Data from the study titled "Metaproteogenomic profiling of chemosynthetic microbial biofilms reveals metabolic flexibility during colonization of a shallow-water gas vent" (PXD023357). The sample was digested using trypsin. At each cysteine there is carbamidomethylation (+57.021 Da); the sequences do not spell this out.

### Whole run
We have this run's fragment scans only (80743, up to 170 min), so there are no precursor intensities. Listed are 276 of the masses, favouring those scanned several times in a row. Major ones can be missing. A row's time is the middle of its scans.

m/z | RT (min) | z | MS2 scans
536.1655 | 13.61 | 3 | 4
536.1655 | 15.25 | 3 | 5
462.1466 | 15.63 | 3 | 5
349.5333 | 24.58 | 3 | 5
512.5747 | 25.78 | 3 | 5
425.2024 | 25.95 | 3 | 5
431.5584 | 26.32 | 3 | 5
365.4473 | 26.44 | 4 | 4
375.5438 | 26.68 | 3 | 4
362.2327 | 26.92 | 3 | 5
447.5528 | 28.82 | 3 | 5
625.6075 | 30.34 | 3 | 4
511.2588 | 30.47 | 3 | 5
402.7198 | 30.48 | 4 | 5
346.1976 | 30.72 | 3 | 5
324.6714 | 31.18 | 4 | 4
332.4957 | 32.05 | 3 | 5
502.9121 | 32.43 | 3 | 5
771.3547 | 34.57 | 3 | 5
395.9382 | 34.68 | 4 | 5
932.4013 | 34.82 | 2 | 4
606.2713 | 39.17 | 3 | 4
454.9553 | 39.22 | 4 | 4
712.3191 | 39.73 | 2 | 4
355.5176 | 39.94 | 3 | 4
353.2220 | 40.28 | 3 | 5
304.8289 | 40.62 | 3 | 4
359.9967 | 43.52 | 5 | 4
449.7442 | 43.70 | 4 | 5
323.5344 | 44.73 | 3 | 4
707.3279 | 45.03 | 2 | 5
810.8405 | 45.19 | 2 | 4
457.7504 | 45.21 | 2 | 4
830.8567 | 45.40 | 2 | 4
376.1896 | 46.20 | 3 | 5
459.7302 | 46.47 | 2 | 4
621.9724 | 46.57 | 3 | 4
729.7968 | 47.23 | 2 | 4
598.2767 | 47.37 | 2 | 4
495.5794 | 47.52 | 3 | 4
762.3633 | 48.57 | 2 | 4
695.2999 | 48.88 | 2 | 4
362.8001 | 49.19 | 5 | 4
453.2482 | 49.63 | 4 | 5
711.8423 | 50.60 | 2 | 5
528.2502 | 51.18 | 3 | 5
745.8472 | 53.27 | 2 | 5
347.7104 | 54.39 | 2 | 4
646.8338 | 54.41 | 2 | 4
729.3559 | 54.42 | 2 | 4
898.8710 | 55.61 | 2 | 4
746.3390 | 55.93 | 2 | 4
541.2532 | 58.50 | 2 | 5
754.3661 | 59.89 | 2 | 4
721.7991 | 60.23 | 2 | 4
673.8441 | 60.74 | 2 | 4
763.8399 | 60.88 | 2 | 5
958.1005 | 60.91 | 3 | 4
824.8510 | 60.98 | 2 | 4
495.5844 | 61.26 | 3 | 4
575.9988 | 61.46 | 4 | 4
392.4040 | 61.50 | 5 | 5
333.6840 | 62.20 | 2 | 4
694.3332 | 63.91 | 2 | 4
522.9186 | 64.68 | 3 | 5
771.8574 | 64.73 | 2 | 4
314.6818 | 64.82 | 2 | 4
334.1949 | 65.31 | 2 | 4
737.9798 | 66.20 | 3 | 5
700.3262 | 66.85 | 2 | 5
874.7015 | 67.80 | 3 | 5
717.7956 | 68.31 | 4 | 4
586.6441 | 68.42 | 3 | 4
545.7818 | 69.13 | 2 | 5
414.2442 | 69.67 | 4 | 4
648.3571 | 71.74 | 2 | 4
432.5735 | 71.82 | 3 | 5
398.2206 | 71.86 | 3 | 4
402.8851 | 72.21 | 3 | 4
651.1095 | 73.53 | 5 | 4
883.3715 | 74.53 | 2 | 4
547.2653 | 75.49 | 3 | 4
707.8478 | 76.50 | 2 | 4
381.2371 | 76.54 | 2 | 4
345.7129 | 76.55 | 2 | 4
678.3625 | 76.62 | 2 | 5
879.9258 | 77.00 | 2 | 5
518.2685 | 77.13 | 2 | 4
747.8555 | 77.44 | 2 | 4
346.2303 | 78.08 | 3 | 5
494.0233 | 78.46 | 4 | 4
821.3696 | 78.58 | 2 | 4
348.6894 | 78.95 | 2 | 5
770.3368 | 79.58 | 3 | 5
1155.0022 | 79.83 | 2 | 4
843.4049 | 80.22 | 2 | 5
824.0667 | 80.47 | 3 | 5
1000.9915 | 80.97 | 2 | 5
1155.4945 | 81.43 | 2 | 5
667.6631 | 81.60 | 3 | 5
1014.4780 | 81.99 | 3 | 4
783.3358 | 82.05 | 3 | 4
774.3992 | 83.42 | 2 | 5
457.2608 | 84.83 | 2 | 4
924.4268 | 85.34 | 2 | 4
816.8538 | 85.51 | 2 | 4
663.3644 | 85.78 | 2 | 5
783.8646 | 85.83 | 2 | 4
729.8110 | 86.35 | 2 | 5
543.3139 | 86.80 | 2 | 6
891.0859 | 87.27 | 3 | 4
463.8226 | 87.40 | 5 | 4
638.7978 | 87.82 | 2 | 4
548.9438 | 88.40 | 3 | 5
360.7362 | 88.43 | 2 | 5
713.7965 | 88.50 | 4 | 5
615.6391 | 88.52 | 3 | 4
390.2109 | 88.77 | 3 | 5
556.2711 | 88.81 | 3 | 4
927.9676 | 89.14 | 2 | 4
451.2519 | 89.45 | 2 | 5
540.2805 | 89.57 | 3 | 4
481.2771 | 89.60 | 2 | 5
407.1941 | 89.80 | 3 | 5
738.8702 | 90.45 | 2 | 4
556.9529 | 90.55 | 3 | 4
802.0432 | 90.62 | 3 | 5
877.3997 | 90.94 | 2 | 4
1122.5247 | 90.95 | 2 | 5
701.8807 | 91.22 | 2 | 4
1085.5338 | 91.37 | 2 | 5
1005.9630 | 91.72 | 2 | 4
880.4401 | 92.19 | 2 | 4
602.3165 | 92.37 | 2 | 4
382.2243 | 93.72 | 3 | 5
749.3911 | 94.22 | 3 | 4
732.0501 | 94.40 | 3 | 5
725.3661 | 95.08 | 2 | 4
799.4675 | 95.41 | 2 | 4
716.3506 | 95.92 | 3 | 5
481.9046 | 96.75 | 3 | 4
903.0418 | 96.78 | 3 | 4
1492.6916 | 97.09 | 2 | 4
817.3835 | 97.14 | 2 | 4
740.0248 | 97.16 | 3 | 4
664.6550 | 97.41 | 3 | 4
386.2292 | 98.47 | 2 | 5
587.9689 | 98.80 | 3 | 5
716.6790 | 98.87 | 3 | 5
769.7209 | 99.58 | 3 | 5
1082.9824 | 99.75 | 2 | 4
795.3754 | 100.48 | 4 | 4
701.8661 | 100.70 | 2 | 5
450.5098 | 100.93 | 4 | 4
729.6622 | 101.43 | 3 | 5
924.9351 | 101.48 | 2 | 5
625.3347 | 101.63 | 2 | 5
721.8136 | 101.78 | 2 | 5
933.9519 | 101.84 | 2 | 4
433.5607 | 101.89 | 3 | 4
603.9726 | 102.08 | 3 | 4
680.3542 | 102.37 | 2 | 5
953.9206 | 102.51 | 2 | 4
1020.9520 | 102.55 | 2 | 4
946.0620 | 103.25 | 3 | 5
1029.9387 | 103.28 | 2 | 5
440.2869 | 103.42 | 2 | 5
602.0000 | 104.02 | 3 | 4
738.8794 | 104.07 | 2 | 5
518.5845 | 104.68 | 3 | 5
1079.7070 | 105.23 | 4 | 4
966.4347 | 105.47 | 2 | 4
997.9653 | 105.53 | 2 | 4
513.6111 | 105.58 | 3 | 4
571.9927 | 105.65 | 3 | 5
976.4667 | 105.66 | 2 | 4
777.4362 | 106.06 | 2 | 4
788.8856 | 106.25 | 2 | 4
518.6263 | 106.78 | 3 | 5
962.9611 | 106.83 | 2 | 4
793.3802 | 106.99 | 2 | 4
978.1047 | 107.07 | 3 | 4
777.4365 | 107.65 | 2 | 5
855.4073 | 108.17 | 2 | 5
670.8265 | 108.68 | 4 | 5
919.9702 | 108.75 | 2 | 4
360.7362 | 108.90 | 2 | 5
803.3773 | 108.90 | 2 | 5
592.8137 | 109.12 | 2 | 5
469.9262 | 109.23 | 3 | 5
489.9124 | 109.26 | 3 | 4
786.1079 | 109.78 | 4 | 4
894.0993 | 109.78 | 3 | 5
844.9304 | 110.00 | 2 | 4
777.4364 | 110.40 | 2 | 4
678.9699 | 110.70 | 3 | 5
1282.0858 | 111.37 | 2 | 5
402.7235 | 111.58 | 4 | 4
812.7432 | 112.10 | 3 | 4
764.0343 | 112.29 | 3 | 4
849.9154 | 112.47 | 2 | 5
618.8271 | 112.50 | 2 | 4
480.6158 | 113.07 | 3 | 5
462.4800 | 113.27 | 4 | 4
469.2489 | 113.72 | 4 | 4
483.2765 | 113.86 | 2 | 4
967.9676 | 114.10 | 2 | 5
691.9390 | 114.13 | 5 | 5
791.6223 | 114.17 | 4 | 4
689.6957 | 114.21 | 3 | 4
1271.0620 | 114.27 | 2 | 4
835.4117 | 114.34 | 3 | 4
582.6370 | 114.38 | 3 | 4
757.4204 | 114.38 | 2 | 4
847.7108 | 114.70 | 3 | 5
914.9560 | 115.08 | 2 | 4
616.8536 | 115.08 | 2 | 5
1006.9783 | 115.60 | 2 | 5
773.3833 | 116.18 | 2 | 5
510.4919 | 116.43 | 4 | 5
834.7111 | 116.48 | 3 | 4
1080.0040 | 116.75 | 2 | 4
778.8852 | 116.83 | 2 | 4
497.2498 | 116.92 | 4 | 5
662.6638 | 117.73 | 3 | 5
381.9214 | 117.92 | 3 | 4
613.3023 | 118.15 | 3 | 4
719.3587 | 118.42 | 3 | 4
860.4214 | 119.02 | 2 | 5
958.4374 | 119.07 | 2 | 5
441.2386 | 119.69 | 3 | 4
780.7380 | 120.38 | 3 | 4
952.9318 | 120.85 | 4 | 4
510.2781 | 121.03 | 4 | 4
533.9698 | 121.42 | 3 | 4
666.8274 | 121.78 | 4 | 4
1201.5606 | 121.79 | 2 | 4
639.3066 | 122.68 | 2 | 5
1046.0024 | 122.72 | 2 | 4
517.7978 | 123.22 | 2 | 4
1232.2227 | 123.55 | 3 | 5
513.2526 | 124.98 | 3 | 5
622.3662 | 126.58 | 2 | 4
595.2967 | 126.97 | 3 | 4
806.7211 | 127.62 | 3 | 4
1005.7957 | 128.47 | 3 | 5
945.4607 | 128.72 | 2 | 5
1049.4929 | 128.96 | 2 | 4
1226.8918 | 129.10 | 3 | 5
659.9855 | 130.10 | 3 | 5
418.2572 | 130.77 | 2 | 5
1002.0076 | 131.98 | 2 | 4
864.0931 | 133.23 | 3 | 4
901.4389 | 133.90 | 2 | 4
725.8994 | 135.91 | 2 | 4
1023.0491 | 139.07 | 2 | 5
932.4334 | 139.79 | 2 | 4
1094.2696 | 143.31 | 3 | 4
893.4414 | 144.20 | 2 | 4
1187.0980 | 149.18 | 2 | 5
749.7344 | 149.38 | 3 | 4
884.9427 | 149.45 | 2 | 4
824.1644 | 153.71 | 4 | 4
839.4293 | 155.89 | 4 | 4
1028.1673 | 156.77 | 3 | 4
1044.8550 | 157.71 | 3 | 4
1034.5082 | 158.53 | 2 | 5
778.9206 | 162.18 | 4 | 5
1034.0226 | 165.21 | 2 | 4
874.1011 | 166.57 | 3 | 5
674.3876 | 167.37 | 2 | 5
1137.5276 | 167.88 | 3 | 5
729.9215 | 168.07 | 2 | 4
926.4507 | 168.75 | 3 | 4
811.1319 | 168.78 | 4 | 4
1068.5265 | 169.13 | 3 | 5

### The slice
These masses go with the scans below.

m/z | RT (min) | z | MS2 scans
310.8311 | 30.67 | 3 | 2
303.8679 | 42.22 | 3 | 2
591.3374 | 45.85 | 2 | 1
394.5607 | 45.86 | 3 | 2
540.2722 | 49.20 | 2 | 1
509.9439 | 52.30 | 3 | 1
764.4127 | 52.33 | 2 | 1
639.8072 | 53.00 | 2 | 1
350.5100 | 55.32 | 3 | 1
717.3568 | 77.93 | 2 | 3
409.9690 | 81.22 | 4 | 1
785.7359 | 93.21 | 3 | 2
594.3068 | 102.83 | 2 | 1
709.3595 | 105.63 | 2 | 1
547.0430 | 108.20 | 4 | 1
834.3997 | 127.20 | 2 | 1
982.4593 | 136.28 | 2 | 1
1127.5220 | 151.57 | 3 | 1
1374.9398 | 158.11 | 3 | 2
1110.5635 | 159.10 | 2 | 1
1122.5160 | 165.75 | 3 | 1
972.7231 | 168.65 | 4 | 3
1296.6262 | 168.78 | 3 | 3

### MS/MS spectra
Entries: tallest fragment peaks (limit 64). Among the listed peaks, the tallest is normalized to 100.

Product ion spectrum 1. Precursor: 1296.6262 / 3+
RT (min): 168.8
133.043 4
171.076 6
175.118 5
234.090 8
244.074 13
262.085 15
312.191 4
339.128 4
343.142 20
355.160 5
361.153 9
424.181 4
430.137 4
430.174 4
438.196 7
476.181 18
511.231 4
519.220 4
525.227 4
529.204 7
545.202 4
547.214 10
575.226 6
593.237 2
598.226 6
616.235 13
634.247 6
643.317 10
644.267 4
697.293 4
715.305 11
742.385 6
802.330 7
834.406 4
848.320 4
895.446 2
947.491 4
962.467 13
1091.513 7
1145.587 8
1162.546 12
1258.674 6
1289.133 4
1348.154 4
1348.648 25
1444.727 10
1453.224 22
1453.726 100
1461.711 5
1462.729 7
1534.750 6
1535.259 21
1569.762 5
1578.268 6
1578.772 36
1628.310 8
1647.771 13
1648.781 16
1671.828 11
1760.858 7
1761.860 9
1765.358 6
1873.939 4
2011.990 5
Fragment assignments: 133.043: a1, 175.118: y1, 234.090: a2, 244.074: b2-H2O, 262.085: b2, 312.191: internal-PIT, 343.142: b3-H2O, 361.153: b3, 476.181: b4, 519.220: a5, 529.204: b5-H2O, 547.214: b5, 616.235: b6-H2O, 634.247: b6, 643.317: y5, 715.305: b7-H2O, 742.385: y6, 802.330: b8-H2O, 962.467: y8, 1091.513: y9, 1162.546: y10, 1348.154: y24++, 1453.224: y26++, 1461.711: y12, 1534.750: y27++, 1535.259: y27++ isotope, 1569.762: y28-NH3++, 1578.268: y28++, 1647.771: y14, 1648.781: y14 isotope, 1760.858: y15, 1761.860: y15 isotope, 1873.939: y16
Leading candidate: CTVDASVSYPITPQSEAAHLIGELWAEGYVGTYFR (prob. 99%)

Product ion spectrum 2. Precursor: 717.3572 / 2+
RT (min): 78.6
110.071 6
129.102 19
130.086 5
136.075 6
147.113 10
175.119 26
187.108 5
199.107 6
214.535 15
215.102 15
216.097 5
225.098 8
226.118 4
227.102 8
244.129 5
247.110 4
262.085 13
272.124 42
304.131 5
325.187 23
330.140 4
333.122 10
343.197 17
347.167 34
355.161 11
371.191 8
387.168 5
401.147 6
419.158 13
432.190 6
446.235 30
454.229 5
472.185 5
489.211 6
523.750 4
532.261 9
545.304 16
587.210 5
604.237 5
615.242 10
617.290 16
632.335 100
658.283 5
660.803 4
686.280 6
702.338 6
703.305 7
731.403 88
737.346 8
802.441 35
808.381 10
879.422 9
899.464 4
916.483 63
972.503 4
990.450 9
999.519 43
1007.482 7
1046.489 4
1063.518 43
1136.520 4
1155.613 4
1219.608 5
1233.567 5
Fragment assignments: 175.119: y1, 187.108: a2, 215.102: b2, 244.129: a3, 247.110: internal-VM[+15.9949], 262.085: internal-M[+15.9949]N, 272.124: b3, 304.131: internal-GVM[+15.9949], 330.140: y3-NH3, 333.122: internal-M[+15.9949]NA, 343.197: a4, 347.167: y3, 371.191: b4, 419.158: internal-DGVM[+15.9949], 432.190: internal-VM[+15.9949]NA, 446.235: y4, 454.229: b5-CH4SO, 523.750: y10-NH3++, 532.261: y10++, 545.304: y5, 615.242: b6-NH3, 632.335: y6, 686.280: b7-NH3, 703.305: b7, 731.403: y7, 802.441: y8, 899.464: y9-NH3, 916.483: y9, 999.519: y10-CH4SO, 1046.489: y10-NH3, 1063.518: y10, 1155.613: y12-CH4SO, 1219.608: y12
Leading candidate: VDGVM[+15.9949]NAVSVVGDR (prob. 99%)

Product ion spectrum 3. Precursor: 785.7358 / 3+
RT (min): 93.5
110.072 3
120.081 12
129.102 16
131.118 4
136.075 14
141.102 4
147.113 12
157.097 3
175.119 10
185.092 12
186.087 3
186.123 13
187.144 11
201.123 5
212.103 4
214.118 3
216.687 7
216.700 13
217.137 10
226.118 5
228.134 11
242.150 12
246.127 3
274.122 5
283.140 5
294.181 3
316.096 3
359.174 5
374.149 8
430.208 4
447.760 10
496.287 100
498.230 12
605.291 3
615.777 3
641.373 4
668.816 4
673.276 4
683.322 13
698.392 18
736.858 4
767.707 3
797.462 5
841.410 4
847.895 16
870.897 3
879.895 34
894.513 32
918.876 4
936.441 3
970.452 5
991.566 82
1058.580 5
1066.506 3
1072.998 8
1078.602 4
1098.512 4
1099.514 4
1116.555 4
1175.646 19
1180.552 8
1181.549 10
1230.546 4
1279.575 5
Fragment assignments: 120.081: Imm-F, 129.102: internal-VG-CO, 157.097: internal-VG, 175.119: y1, 185.092: internal-PS, 186.087: internal-AN, 212.103: b3++, 226.118: internal-PAG, 242.150: internal-ALG, 283.140: internal-ANP, 294.181: internal-PPV, 447.760: y9++, 496.287: y10++, 498.230: b9++, 641.373: y6, 683.322: b5, 698.392: y7, 797.462: y8, 894.513: y9, 991.566: y10, 1066.506: b10, 1078.602: y11, 1116.555: b11-CH4SO, 1175.646: y12, 1180.552: b11, 1181.549: b11 isotope
Leading candidate: FKM[+15.9949]M[+15.9949]IPAGSANPSPPVGPALGQR (prob. 99%)

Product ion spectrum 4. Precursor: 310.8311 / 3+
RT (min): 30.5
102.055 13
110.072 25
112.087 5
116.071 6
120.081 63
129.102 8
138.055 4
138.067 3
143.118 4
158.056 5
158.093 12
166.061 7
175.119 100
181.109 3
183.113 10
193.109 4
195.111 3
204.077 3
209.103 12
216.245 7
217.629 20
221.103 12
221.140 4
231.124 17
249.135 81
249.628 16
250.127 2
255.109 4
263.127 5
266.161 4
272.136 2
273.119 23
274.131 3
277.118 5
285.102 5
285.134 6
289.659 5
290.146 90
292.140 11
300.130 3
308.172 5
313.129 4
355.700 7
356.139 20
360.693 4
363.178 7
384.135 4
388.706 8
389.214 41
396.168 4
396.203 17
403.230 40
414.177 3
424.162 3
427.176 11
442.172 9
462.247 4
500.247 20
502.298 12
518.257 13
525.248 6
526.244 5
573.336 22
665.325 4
Fragment assignments: 102.055: Imm-E, 110.072: Imm-H, 112.087: Imm-R-NH3, 120.081: Imm-F, 158.093: y1-NH3, 175.119: y1, 195.111: y3++, 249.135: b2-NH3, 263.127: b4-NH3++, 266.161: b2, 272.136: y2-H2O, 273.119: y2-NH3, 277.118: internal-FE, 285.134: internal-HF, 290.146: y2, 389.214: y3, 396.168: internal-HFE-H2O, 396.203: b3-NH3, 414.177: internal-HFE, 500.247: y4-H2O, 518.257: y4, 525.248: b4-NH3, 665.325: y5
Leading candidate: KHFEVDR (prob. 99%)

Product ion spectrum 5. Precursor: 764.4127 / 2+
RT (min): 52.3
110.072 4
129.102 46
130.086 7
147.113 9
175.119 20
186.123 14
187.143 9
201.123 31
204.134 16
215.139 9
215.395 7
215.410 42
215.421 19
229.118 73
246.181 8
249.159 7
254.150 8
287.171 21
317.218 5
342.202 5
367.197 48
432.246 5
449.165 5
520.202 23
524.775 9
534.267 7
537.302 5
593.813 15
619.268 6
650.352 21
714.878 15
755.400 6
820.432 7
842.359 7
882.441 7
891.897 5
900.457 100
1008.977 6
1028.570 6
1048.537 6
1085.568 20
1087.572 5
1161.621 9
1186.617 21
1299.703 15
Fragment assignments: 110.072: Imm-H, 129.102: y1-H2O, 130.086: y1-NH3, 147.113: y1, 186.123: y2-H2O, 187.143: internal-LT-CO, 201.123: a2, 204.134: y2, 215.139: internal-LT, 229.118: b2, 287.171: internal-TGK, 342.202: b3, 367.197: y3, 524.775: b10++, 534.267: internal-PGEHI, 593.813: y11++, 650.352: y12++, 714.878: y13++, 755.400: prec-H2O++, 882.441: y8-H2O, 900.457: y8, 1048.537: b10, 1085.568: y10, 1161.621: b11, 1186.617: y11, 1299.703: y12
Leading candidate: VELTGKPGEHIYGK (prob. 99%)

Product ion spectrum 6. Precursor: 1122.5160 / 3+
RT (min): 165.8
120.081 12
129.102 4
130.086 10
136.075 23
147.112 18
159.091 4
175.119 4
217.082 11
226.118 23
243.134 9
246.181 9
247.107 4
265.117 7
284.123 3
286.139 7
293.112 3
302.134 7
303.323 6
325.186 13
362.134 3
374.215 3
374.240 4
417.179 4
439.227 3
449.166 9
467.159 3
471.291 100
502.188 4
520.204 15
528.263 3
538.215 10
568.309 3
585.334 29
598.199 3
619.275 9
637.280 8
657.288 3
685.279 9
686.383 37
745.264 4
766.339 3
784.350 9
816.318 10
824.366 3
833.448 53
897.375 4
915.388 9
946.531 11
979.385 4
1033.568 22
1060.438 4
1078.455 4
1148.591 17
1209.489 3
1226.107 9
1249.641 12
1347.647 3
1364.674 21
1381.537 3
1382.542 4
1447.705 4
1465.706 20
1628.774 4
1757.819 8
Fragment assignments: 120.081: Imm-F, 129.102: y1-H2O, 130.086: y1-NH3, 136.075: Imm-Y, 147.112: y1, 217.082: internal-TD, 226.118: internal-PQ, 243.134: internal-IE, 246.181: y2, 247.107: internal-YT-H2O, 265.117: internal-YT, 284.123: b3-H2O, 286.139: internal-GDL, 293.112: internal-EY, 302.134: b3, 325.186: internal-PQV, 374.240: y3, 417.179: internal-MGDL, 439.227: internal-NPQV, 467.159: internal-YMGD, 471.291: y4, 568.309: y5-NH3, 585.334: y5, 619.275: b6-H2O, 637.280: b6, 686.383: y6, 766.339: b7-H2O, 784.350: b7, 833.448: y7, 897.375: b8-H2O, 915.388: b8, 946.531: y8, 1033.568: y9, 1060.438: b9-H2O, 1078.455: b9, 1148.591: y10, 1209.489: b10, 1249.641: y11, 1347.647: y12-NH3, 1364.674: y12, 1381.537: b12, 1382.542: b12 isotope, 1447.705: y13-H2O, 1465.706: y13, 1628.774: y14, 1757.819: y15
Leading candidate: VSDYTAFMYMGDLIEYTDTDSLFTNPQVK picked at isotope +1 (prob. 99%)

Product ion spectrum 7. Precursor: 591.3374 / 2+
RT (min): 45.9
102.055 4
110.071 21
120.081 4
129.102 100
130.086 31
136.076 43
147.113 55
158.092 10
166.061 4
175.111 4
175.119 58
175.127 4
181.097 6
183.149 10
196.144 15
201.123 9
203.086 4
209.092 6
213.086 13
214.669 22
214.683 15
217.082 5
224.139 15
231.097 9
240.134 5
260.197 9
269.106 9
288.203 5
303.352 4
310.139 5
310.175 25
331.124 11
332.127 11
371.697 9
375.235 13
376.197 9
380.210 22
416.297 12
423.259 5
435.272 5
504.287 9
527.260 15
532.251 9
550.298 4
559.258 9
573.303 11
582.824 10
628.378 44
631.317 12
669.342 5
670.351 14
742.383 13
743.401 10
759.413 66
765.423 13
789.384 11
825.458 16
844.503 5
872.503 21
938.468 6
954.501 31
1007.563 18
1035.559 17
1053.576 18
Fragment assignments: 129.102: y1-H2O, 130.086: y1-NH3, 136.076: Imm-Y, 147.113: y1, 310.175: y2, 371.697: b6-NH3++, 380.210: b6++, 423.259: y3, 532.251: internal-YRPD, 582.824: prec-NH3++, 742.383: b6-NH3, 759.413: b6, 844.503: a7, 872.503: b7, 954.501: y7, 1007.563: a8, 1035.559: b8, 1053.576: y8
Leading candidate: KVYRPDIYK (prob. 95%)

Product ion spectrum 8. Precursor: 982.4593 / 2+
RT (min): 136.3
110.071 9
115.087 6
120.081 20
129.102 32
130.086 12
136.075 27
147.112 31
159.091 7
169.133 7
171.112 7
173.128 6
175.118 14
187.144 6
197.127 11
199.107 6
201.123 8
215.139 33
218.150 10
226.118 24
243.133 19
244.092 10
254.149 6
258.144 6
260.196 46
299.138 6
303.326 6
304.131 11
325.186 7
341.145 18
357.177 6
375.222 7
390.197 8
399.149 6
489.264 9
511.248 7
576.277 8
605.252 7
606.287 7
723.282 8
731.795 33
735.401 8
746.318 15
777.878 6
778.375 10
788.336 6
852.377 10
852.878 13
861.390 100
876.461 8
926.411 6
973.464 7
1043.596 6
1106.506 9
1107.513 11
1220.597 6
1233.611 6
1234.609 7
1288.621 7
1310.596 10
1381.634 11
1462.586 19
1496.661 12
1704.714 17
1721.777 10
Fragment assignments: none
Leading candidate: unassigned

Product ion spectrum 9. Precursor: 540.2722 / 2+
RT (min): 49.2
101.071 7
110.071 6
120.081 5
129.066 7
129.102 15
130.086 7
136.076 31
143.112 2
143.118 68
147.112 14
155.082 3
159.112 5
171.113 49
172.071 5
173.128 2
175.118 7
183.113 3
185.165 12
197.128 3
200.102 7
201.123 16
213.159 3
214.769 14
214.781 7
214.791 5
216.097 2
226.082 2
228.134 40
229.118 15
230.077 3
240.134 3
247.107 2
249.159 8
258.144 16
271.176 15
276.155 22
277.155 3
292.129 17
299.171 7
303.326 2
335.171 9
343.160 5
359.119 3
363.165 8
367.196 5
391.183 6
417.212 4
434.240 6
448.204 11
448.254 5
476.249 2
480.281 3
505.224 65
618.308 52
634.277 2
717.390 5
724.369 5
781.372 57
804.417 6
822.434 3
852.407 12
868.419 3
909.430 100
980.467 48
Fragment assignments: 101.071: internal-AG-CO, 129.066: internal-AG, 129.102: y1-H2O, 130.086: y1-NH3, 136.076: Imm-Y, 143.118: a2, 147.112: y1, 171.113: b2, 200.102: internal-AGA, 228.134: b3, 230.077: internal-GGD, 249.159: internal-YL-CO, 258.144: y2-H2O, 271.176: a4, 276.155: y2, 277.155: internal-YL, 292.129: internal-GAY, 299.171: b4, 343.160: internal-LGGD, 359.119: internal-GGDE, 363.165: internal-AGAY, 391.183: y3, 448.204: y4, 505.224: y5, 618.308: y6, 781.372: y7, 852.407: y8, 909.430: y9, 980.467: y10
Leading candidate: VAGAYLGGDEK (prob. 99%)

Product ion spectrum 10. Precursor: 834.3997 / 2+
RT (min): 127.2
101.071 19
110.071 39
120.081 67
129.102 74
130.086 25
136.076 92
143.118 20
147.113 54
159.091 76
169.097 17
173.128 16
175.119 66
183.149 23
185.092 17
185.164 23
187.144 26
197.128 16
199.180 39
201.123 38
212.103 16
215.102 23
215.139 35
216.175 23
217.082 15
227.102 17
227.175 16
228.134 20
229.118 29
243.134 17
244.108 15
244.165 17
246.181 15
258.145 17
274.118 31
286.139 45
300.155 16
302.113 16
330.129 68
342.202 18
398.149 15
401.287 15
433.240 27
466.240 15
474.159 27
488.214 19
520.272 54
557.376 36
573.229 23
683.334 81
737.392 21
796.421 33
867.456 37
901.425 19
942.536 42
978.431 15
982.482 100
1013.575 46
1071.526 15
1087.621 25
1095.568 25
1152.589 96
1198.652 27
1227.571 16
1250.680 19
Fragment assignments: 101.071: Imm-Q, 129.102: y1-H2O, 130.086: y1-NH3, 136.076: Imm-Y, 147.113: y1, 159.091: Imm-W, 201.123: internal-ID-CO, 215.102: b2, 229.118: internal-ID, 244.108: internal-WG, 258.145: y2-NH3, 274.118: internal-DW-CO, 286.139: internal-GID, 300.155: internal-IDA, 302.113: internal-DW, 330.129: b3, 433.240: y4, 474.159: internal-DDWG, 520.272: y5, 573.229: b5, 683.334: y6, 796.421: y7, 867.456: y8, 982.482: y9, 1095.568: y10, 1152.589: y11
Leading candidate: VDDWGIDAIYSGTQK (prob. 99%)

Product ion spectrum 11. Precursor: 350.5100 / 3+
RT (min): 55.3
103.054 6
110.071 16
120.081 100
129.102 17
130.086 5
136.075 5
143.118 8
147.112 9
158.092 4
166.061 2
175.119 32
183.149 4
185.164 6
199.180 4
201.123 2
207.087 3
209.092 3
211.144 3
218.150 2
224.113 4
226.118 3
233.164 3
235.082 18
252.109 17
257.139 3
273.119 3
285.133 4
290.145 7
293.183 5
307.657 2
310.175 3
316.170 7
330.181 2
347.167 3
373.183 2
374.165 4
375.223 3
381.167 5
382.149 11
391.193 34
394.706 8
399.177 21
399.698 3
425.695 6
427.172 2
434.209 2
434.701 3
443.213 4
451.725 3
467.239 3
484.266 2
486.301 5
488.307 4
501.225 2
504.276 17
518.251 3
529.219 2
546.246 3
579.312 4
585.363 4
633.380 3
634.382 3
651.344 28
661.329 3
Fragment assignments: 110.071: Imm-H, 120.081: Imm-F, 158.092: y1-NH3, 175.119: y1, 224.113: internal-NH-CO, 252.109: internal-NH, 257.139: internal-HF-CO, 273.119: y2-NH3, 285.133: internal-HF, 290.145: y2, 373.183: y3-H2O, 374.165: y3-NH3, 381.167: b3-H2O, 382.149: b3-NH3, 391.193: y3, 394.706: y6++, 399.177: b3, 443.213: y7-NH3++, 451.725: y7++, 504.276: y4, 518.251: a4, 529.219: b4-NH3, 546.246: b4, 651.344: y5
Leading candidate: FNHFITDR (prob. 99%)

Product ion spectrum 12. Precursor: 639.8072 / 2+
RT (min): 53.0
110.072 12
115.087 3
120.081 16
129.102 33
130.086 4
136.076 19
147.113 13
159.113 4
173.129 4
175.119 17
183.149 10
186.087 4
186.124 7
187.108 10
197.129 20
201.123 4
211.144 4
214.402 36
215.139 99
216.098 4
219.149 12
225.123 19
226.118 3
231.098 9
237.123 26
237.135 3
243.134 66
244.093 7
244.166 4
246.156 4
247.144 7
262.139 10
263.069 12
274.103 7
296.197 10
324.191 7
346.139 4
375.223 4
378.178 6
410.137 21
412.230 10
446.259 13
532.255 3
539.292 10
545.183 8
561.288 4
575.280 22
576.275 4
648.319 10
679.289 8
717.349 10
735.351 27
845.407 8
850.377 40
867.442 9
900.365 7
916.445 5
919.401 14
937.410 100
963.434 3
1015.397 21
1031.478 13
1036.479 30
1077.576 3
Fragment assignments: 129.102: y1-H2O, 130.086: y1-NH3, 147.113: y1, 159.113: internal-VS-CO, 187.108: internal-VS, 215.139: a2, 225.123: b2-H2O, 243.134: b2, 262.139: y2, 274.103: internal-SDA, 324.191: b3-H2O, 375.223: y3, 446.259: y4, 561.288: y5, 575.280: y11++, 648.319: y6, 735.351: y7, 850.377: y8, 919.401: y9-H2O, 937.410: y9, 1036.479: y10
Leading candidate: ELVSN[+0.9840]SSDAIDK (prob. 70%); or ELVSN[+0.9840]SSDALDK (prob. 25%)
Mass alone cannot separate the I and L versions.

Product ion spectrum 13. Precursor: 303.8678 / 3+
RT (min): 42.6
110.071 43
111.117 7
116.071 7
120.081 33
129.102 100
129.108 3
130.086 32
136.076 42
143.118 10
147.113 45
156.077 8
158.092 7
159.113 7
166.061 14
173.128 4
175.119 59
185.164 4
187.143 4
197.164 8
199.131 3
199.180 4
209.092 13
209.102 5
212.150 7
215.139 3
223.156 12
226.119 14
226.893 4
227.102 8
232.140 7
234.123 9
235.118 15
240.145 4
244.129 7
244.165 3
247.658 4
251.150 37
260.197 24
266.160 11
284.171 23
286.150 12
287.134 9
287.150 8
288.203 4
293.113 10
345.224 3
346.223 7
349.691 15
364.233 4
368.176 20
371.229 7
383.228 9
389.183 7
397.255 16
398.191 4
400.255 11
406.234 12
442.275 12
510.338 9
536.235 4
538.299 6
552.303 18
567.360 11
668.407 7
Fragment assignments: 110.071: Imm-H, 129.102: y1-H2O, 130.086: y1-NH3, 147.113: y1, 199.131: y3++, 266.160: y2-H2O, 284.171: y2, 364.233: internal-ILH, 383.228: b4-NH3, 397.255: y3, 400.255: b4, 510.338: y4, 567.360: y5, 668.407: y6
Leading candidate: KLTGILHK (prob. 95%)

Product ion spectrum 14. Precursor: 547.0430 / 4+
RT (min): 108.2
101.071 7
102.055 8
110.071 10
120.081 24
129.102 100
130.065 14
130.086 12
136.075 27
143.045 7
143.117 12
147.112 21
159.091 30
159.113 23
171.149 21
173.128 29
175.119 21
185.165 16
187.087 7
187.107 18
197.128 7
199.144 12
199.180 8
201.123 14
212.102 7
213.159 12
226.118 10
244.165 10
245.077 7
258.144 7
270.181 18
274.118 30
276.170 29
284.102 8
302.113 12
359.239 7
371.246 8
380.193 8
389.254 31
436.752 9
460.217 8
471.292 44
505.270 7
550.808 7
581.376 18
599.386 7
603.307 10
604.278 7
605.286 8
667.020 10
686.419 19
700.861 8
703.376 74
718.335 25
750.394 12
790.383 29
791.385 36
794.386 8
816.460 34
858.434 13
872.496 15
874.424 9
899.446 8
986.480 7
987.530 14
Fragment assignments: 102.055: Imm-E, 129.102: y1-H2O, 130.086: y1-NH3, 147.112: y1, 159.091: Imm-W, 159.113: a2, 187.107: b2, 258.144: internal-SIG, 436.752: y7++, 471.292: y4, 550.808: y9++, 599.386: y5, 667.020: y17+++, 686.419: y6, 794.386: y13++, 858.434: y14++, 872.496: y7, 987.530: y8
Leading candidate: VSIGIKNEDELDWSKPNIK (prob. 99%)

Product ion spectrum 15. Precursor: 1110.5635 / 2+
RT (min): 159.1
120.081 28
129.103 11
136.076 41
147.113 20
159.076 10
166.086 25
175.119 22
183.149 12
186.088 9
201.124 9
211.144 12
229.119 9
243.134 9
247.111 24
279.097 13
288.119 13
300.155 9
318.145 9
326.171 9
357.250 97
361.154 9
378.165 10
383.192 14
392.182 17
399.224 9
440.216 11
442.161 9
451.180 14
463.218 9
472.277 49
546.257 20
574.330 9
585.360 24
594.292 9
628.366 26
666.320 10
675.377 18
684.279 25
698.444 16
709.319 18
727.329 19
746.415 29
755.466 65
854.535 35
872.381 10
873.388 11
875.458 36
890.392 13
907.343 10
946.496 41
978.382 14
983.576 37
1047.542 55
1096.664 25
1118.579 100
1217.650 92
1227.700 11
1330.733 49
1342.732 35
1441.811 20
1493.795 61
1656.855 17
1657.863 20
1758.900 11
Fragment assignments: 136.076: Imm-Y, 175.119: y1, 201.124: internal-DI-CO, 229.119: internal-DI, 279.097: b2, 300.155: internal-DIA, 392.182: b3, 440.216: internal-YYI, 463.218: b4, 546.257: b5-H2O, 574.330: y5, 675.377: y6, 709.319: b6-H2O, 727.329: b6, 746.415: y7, 872.381: b7-H2O, 873.388: b7-H2O isotope, 875.458: y8, 890.392: b7, 946.496: y9, 1047.542: y10, 1118.579: y11, 1217.650: y12, 1330.733: y13, 1493.795: y14, 1656.855: y15, 1657.863: y15 isotope
Leading candidate: YDIATYYIVATAEATTNLAR (prob. 99%)

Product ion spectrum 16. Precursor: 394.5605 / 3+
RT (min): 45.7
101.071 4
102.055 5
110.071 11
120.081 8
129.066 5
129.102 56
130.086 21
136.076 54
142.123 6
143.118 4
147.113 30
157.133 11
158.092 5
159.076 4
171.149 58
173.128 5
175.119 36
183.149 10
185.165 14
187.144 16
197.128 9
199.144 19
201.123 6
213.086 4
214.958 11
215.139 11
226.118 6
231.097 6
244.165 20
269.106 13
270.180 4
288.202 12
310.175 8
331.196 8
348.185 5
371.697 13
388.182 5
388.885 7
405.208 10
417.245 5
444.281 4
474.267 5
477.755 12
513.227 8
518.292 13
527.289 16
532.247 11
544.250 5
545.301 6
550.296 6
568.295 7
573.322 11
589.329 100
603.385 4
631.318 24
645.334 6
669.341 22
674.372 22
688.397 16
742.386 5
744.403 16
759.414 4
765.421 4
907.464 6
Same neutral mass as scan 7, in a different charge state and at about the same time. Shared peaks include scan 7's b6, y1 and y2.
Fragment assignments: 129.102: y1-H2O, 130.086: y1-NH3, 136.076: Imm-Y, 147.113: y1, 310.175: y2, 371.697: b6-NH3++, 388.885: prec-NH3+++, 477.755: y7++, 527.289: y8++, 532.247: internal-YRPD, 742.386: b6-NH3, 759.414: b6
Leading candidate: KVYRPDIYK (prob. 98%)

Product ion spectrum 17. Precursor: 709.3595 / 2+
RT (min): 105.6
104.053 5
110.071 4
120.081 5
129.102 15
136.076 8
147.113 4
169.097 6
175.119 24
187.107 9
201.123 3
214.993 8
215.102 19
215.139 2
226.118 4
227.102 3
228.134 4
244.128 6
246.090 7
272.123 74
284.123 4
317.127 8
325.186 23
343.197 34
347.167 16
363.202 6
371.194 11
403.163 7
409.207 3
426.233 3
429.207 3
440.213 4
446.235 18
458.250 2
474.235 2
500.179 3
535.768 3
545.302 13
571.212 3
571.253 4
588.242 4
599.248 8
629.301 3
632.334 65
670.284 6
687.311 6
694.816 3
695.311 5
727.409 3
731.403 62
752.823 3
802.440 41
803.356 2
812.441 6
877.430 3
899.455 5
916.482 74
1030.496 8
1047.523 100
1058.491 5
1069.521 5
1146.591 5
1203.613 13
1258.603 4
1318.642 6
Relative to scan 2, this peptide measures about 16.00 Da lighter. The peaks in common include scan 2's y1, y3, y4, y5, y6, y7, y8 and y9. Moved by the same mass: that scan's b7 to 687.311, y10 to 1047.523, y12 to 1203.613.
Fragment assignments: 104.053: Imm-M, 175.119: y1, 187.107: a2, 215.102: b2, 244.128: a3, 246.090: internal-MN, 272.123: b3, 317.127: internal-MNA, 343.197: a4, 347.167: y3, 371.194: b4, 403.163: internal-DGVM, 429.207: y4-NH3, 446.235: y4, 545.302: y5, 599.248: b6-NH3, 632.334: y6, 670.284: b7-NH3, 687.311: b7, 731.403: y7, 802.440: y8, 899.455: y9-NH3, 916.482: y9, 1030.496: y10-NH3, 1047.523: y10, 1146.591: y11, 1203.613: y12, 1318.642: y13
Leading candidate: VDGVMNAVSVVGDR (prob. 99%)

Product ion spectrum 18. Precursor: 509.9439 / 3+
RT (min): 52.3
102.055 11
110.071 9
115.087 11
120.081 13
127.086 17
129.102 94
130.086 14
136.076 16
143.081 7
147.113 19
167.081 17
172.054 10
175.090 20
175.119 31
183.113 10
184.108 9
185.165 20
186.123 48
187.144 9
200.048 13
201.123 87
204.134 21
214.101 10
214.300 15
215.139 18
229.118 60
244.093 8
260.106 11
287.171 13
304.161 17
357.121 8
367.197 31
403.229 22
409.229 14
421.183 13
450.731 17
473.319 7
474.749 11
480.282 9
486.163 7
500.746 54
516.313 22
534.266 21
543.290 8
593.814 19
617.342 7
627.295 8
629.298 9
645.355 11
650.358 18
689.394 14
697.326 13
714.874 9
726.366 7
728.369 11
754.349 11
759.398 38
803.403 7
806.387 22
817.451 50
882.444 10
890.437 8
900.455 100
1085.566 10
Same neutral mass as scan 5, in a different charge state and at about the same time. Recurring here: scan 5's y1, y2, y3, y8, y10, y11++, y12++ and y13++.
Fragment assignments: 102.055: Imm-E, 110.071: Imm-H, 129.102: y1-H2O, 130.086: y1-NH3, 136.076: Imm-Y, 147.113: y1, 186.123: y2-H2O, 201.123: a2, 204.134: y2, 229.118: b2, 287.171: internal-TGK, 367.197: y3, 421.183: internal-PGEH, 450.731: y8++, 480.282: y4, 534.266: internal-PGEHI, 543.290: y10++, 593.814: y11++, 617.342: y5, 650.358: y12++, 697.326: internal-PGEHIY, 714.874: y13++, 728.369: y6-H2O, 803.403: y7, 882.444: y8-H2O, 900.455: y8, 1085.566: y10
Leading candidate: VELTGKPGEHIYGK (prob. 99%)

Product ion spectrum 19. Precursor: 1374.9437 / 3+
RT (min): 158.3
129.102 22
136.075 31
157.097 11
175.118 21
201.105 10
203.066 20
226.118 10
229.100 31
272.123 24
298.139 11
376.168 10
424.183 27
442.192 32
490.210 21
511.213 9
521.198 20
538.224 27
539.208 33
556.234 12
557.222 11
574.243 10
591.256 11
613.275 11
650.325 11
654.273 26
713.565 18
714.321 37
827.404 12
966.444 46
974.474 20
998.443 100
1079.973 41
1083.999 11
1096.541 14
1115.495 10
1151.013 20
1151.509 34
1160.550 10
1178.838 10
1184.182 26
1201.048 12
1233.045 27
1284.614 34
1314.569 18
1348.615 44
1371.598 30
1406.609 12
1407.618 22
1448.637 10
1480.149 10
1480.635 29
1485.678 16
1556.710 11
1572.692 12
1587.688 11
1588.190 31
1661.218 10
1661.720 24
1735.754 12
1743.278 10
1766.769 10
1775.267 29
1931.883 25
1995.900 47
Fragment assignments: 129.102: a2, 136.075: Imm-Y, 157.097: b2, 175.118: y1, 272.123: b3, 424.183: internal-YPY, 511.213: internal-PYYS, 613.275: y4, 650.325: y5-CH4SO, 714.321: y5, 827.404: y6, 966.444: y15-CH4SO++, 974.474: y7, 998.443: y15++, 1079.973: y16++, 1115.495: y17++, 1151.013: y18++, 1151.509: y18++ isotope, 1160.550: y8, 1284.614: y10-CH4SO, 1348.615: y10, 1406.609: y22++, 1480.149: y23++, 1485.678: y11, 1572.692: y12, 1735.754: y13, 1931.883: y15-CH4SO
Leading candidate: GVDSSNPM[+15.9949]FNVFANYYAAYPYYSHGMWFITQM[+15.9949]YR (prob. 90%)

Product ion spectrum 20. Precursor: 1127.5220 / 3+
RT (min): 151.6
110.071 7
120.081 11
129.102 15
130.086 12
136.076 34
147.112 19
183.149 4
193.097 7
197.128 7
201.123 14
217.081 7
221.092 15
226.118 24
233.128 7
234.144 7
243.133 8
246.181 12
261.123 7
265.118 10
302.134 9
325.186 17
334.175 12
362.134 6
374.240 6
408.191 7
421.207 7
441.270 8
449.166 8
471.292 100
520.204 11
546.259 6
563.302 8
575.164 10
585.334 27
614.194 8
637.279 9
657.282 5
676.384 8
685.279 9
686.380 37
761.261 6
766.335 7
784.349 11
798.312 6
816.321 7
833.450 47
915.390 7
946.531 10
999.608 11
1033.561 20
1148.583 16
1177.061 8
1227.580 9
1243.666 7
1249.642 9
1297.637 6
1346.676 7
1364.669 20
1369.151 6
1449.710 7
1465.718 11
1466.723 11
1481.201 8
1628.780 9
Fragment assignments: 120.081: Imm-F, 129.102: y1-H2O, 130.086: y1-NH3, 136.076: Imm-Y, 147.112: y1, 201.123: internal-SL, 217.081: internal-TD, 226.118: internal-PQ, 243.133: internal-IE, 246.181: y2, 265.118: internal-YT, 302.134: b3, 325.186: internal-PQV, 374.240: y3, 471.292: y4, 585.334: y5, 637.279: b6, 686.380: y6, 766.335: b7-H2O, 784.349: b7, 833.450: y7, 915.390: b8, 946.531: y8, 1033.561: y9, 1148.583: y10, 1249.642: y11, 1364.669: y12, 1465.718: y13, 1466.723: y13 isotope, 1628.780: y14
Leading candidate: VSDYTAFMYM[+15.9949]GDLIEYTDTDSLFTNPQVK (prob. 85%)

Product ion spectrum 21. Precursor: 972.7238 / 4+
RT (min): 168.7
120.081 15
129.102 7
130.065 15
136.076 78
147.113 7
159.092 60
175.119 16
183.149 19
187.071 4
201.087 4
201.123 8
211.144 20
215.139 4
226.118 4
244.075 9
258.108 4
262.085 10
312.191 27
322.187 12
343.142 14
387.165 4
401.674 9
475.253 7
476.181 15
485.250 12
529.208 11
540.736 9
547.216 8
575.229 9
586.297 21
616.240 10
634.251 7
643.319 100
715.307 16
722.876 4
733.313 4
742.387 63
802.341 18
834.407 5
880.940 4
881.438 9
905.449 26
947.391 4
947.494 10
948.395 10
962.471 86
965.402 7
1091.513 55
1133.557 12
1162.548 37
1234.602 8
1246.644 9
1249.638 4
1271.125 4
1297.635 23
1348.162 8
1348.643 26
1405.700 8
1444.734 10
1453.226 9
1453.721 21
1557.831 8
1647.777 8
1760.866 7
Same neutral mass as scan 1, at another charge and at about the same time. Recurring here: that scan's y6, y8, y9, y10, y14, y15, y24++ and y26++.
Fragment assignments: 120.081: Imm-F, 136.076: Imm-Y, 159.092: Imm-W, 175.119: y1, 183.149: internal-PI-CO, 187.071: internal-DA, 201.087: internal-EA, 201.123: internal-TV, 211.144: internal-PI, 215.139: internal-IT, 226.118: internal-PQ, 244.075: b2-H2O, 258.108: internal-AEG, 262.085: b2, 312.191: internal-PIT, 322.187: y2, 343.142: b3-H2O, 387.165: internal-WAE, 475.253: internal-YPIT, 476.181: b4, 485.250: y3, 529.208: b5-H2O, 547.216: b5, 586.297: y4, 616.240: b6-H2O, 634.251: b6, 643.319: y5, 715.307: b7-H2O, 733.313: b7, 742.387: y6, 802.341: b8-H2O, 880.940: y15++, 881.438: y15++ isotope, 905.449: y7, 962.471: y8, 965.402: b9-H2O, 1091.513: y9, 1162.548: y10, 1297.635: y23++, 1348.162: y24++, 1453.226: y26++, 1453.721: y26++ isotope, 1647.777: y14, 1760.866: y15
Leading candidate: CTVDASVSYPITPQSEAAHLIGELWAEGYVGTYFR (prob. 99%)

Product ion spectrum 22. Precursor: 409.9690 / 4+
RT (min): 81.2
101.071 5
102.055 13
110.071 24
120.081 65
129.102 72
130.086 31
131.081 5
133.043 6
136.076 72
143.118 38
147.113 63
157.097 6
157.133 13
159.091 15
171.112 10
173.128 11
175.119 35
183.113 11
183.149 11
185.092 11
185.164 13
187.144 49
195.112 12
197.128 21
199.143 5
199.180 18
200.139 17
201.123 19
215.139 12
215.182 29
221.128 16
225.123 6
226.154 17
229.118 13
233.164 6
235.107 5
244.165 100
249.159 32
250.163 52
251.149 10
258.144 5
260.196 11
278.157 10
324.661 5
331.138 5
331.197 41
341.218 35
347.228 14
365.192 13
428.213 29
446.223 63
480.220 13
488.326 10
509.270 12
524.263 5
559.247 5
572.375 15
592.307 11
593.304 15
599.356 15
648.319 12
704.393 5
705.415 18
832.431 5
Fragment assignments: 102.055: Imm-E, 110.071: Imm-H, 129.102: y1-H2O, 130.086: y1-NH3, 147.113: y1, 157.097: y3-H2O++, 200.139: a2, 226.154: y2-H2O, 244.165: y2, 331.197: y3, 365.192: b3, 428.213: y4-H2O, 446.223: y4, 480.220: b4, 593.304: b5
Leading candidate: NLHDIKIDELDSPK (prob. 99%)

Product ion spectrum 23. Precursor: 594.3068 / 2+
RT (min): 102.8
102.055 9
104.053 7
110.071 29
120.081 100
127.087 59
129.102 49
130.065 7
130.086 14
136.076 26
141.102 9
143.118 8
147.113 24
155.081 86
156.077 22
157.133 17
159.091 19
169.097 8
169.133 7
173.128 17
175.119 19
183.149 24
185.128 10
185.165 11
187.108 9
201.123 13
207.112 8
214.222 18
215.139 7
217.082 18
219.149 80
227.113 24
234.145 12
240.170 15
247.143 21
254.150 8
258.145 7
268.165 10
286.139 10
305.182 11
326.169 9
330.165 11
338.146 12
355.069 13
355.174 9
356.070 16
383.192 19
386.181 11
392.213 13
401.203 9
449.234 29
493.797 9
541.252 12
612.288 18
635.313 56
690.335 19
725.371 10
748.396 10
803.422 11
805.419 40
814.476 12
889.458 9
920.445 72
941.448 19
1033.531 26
Fragment assignments: 127.087: a2, 129.102: y1-H2O, 130.086: y1-NH3, 147.113: y1, 155.081: b2, 159.091: Imm-W, 234.145: y2, 240.170: a3, 268.165: b3, 286.139: internal-IDG, 305.182: y3, 326.169: internal-PID, 383.192: b4, 392.213: y4, 449.234: y5, 635.313: y6, 748.396: y7, 805.419: y8, 920.445: y9, 1033.531: y10
Leading candidate: GPIDGIWGSASK (prob. 99%)

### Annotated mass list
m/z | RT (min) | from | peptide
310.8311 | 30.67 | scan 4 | KHFEVDR
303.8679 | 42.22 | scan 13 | KLTGILHK
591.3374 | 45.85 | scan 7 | KVYRPDIYK
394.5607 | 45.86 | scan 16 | KVYRPDIYK
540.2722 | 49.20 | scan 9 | VAGAYLGGDEK
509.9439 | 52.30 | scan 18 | VELTGKPGEHIYGK
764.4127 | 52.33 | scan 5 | VELTGKPGEHIYGK
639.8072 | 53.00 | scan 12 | ELVSN[+0.9840]SSDAIDK (I or L uncertain)
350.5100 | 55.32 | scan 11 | FNHFITDR
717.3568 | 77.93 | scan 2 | VDGVM[+15.9949]NAVSVVGDR
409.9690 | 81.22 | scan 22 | NLHDIKIDELDSPK
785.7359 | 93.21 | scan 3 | FKM[+15.9949]M[+15.9949]IPAGSANPSPPVGPALGQR
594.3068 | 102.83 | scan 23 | GPIDGIWGSASK
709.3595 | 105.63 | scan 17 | VDGVMNAVSVVGDR
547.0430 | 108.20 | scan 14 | VSIGIKNEDELDWSKPNIK
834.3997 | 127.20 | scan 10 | VDDWGIDAIYSGTQK
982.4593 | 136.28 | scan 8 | unknown
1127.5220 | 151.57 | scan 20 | VSDYTAFMYM[+15.9949]GDLIEYTDTDSLFTNPQVK
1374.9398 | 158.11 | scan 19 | GVDSSNPM[+15.9949]FNVFANYYAAYPYYSHGMWFITQM[+15.9949]YR
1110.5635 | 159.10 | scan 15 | YDIATYYIVATAEATTNLAR
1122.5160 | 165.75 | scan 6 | VSDYTAFMYMGDLIEYTDTDSLFTNPQVK picked at isotope +1
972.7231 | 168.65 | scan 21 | CTVDASVSYPITPQSEAAHLIGELWAEGYVGTYFR
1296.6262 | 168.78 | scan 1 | CTVDASVSYPITPQSEAAHLIGELWAEGYVGTYFR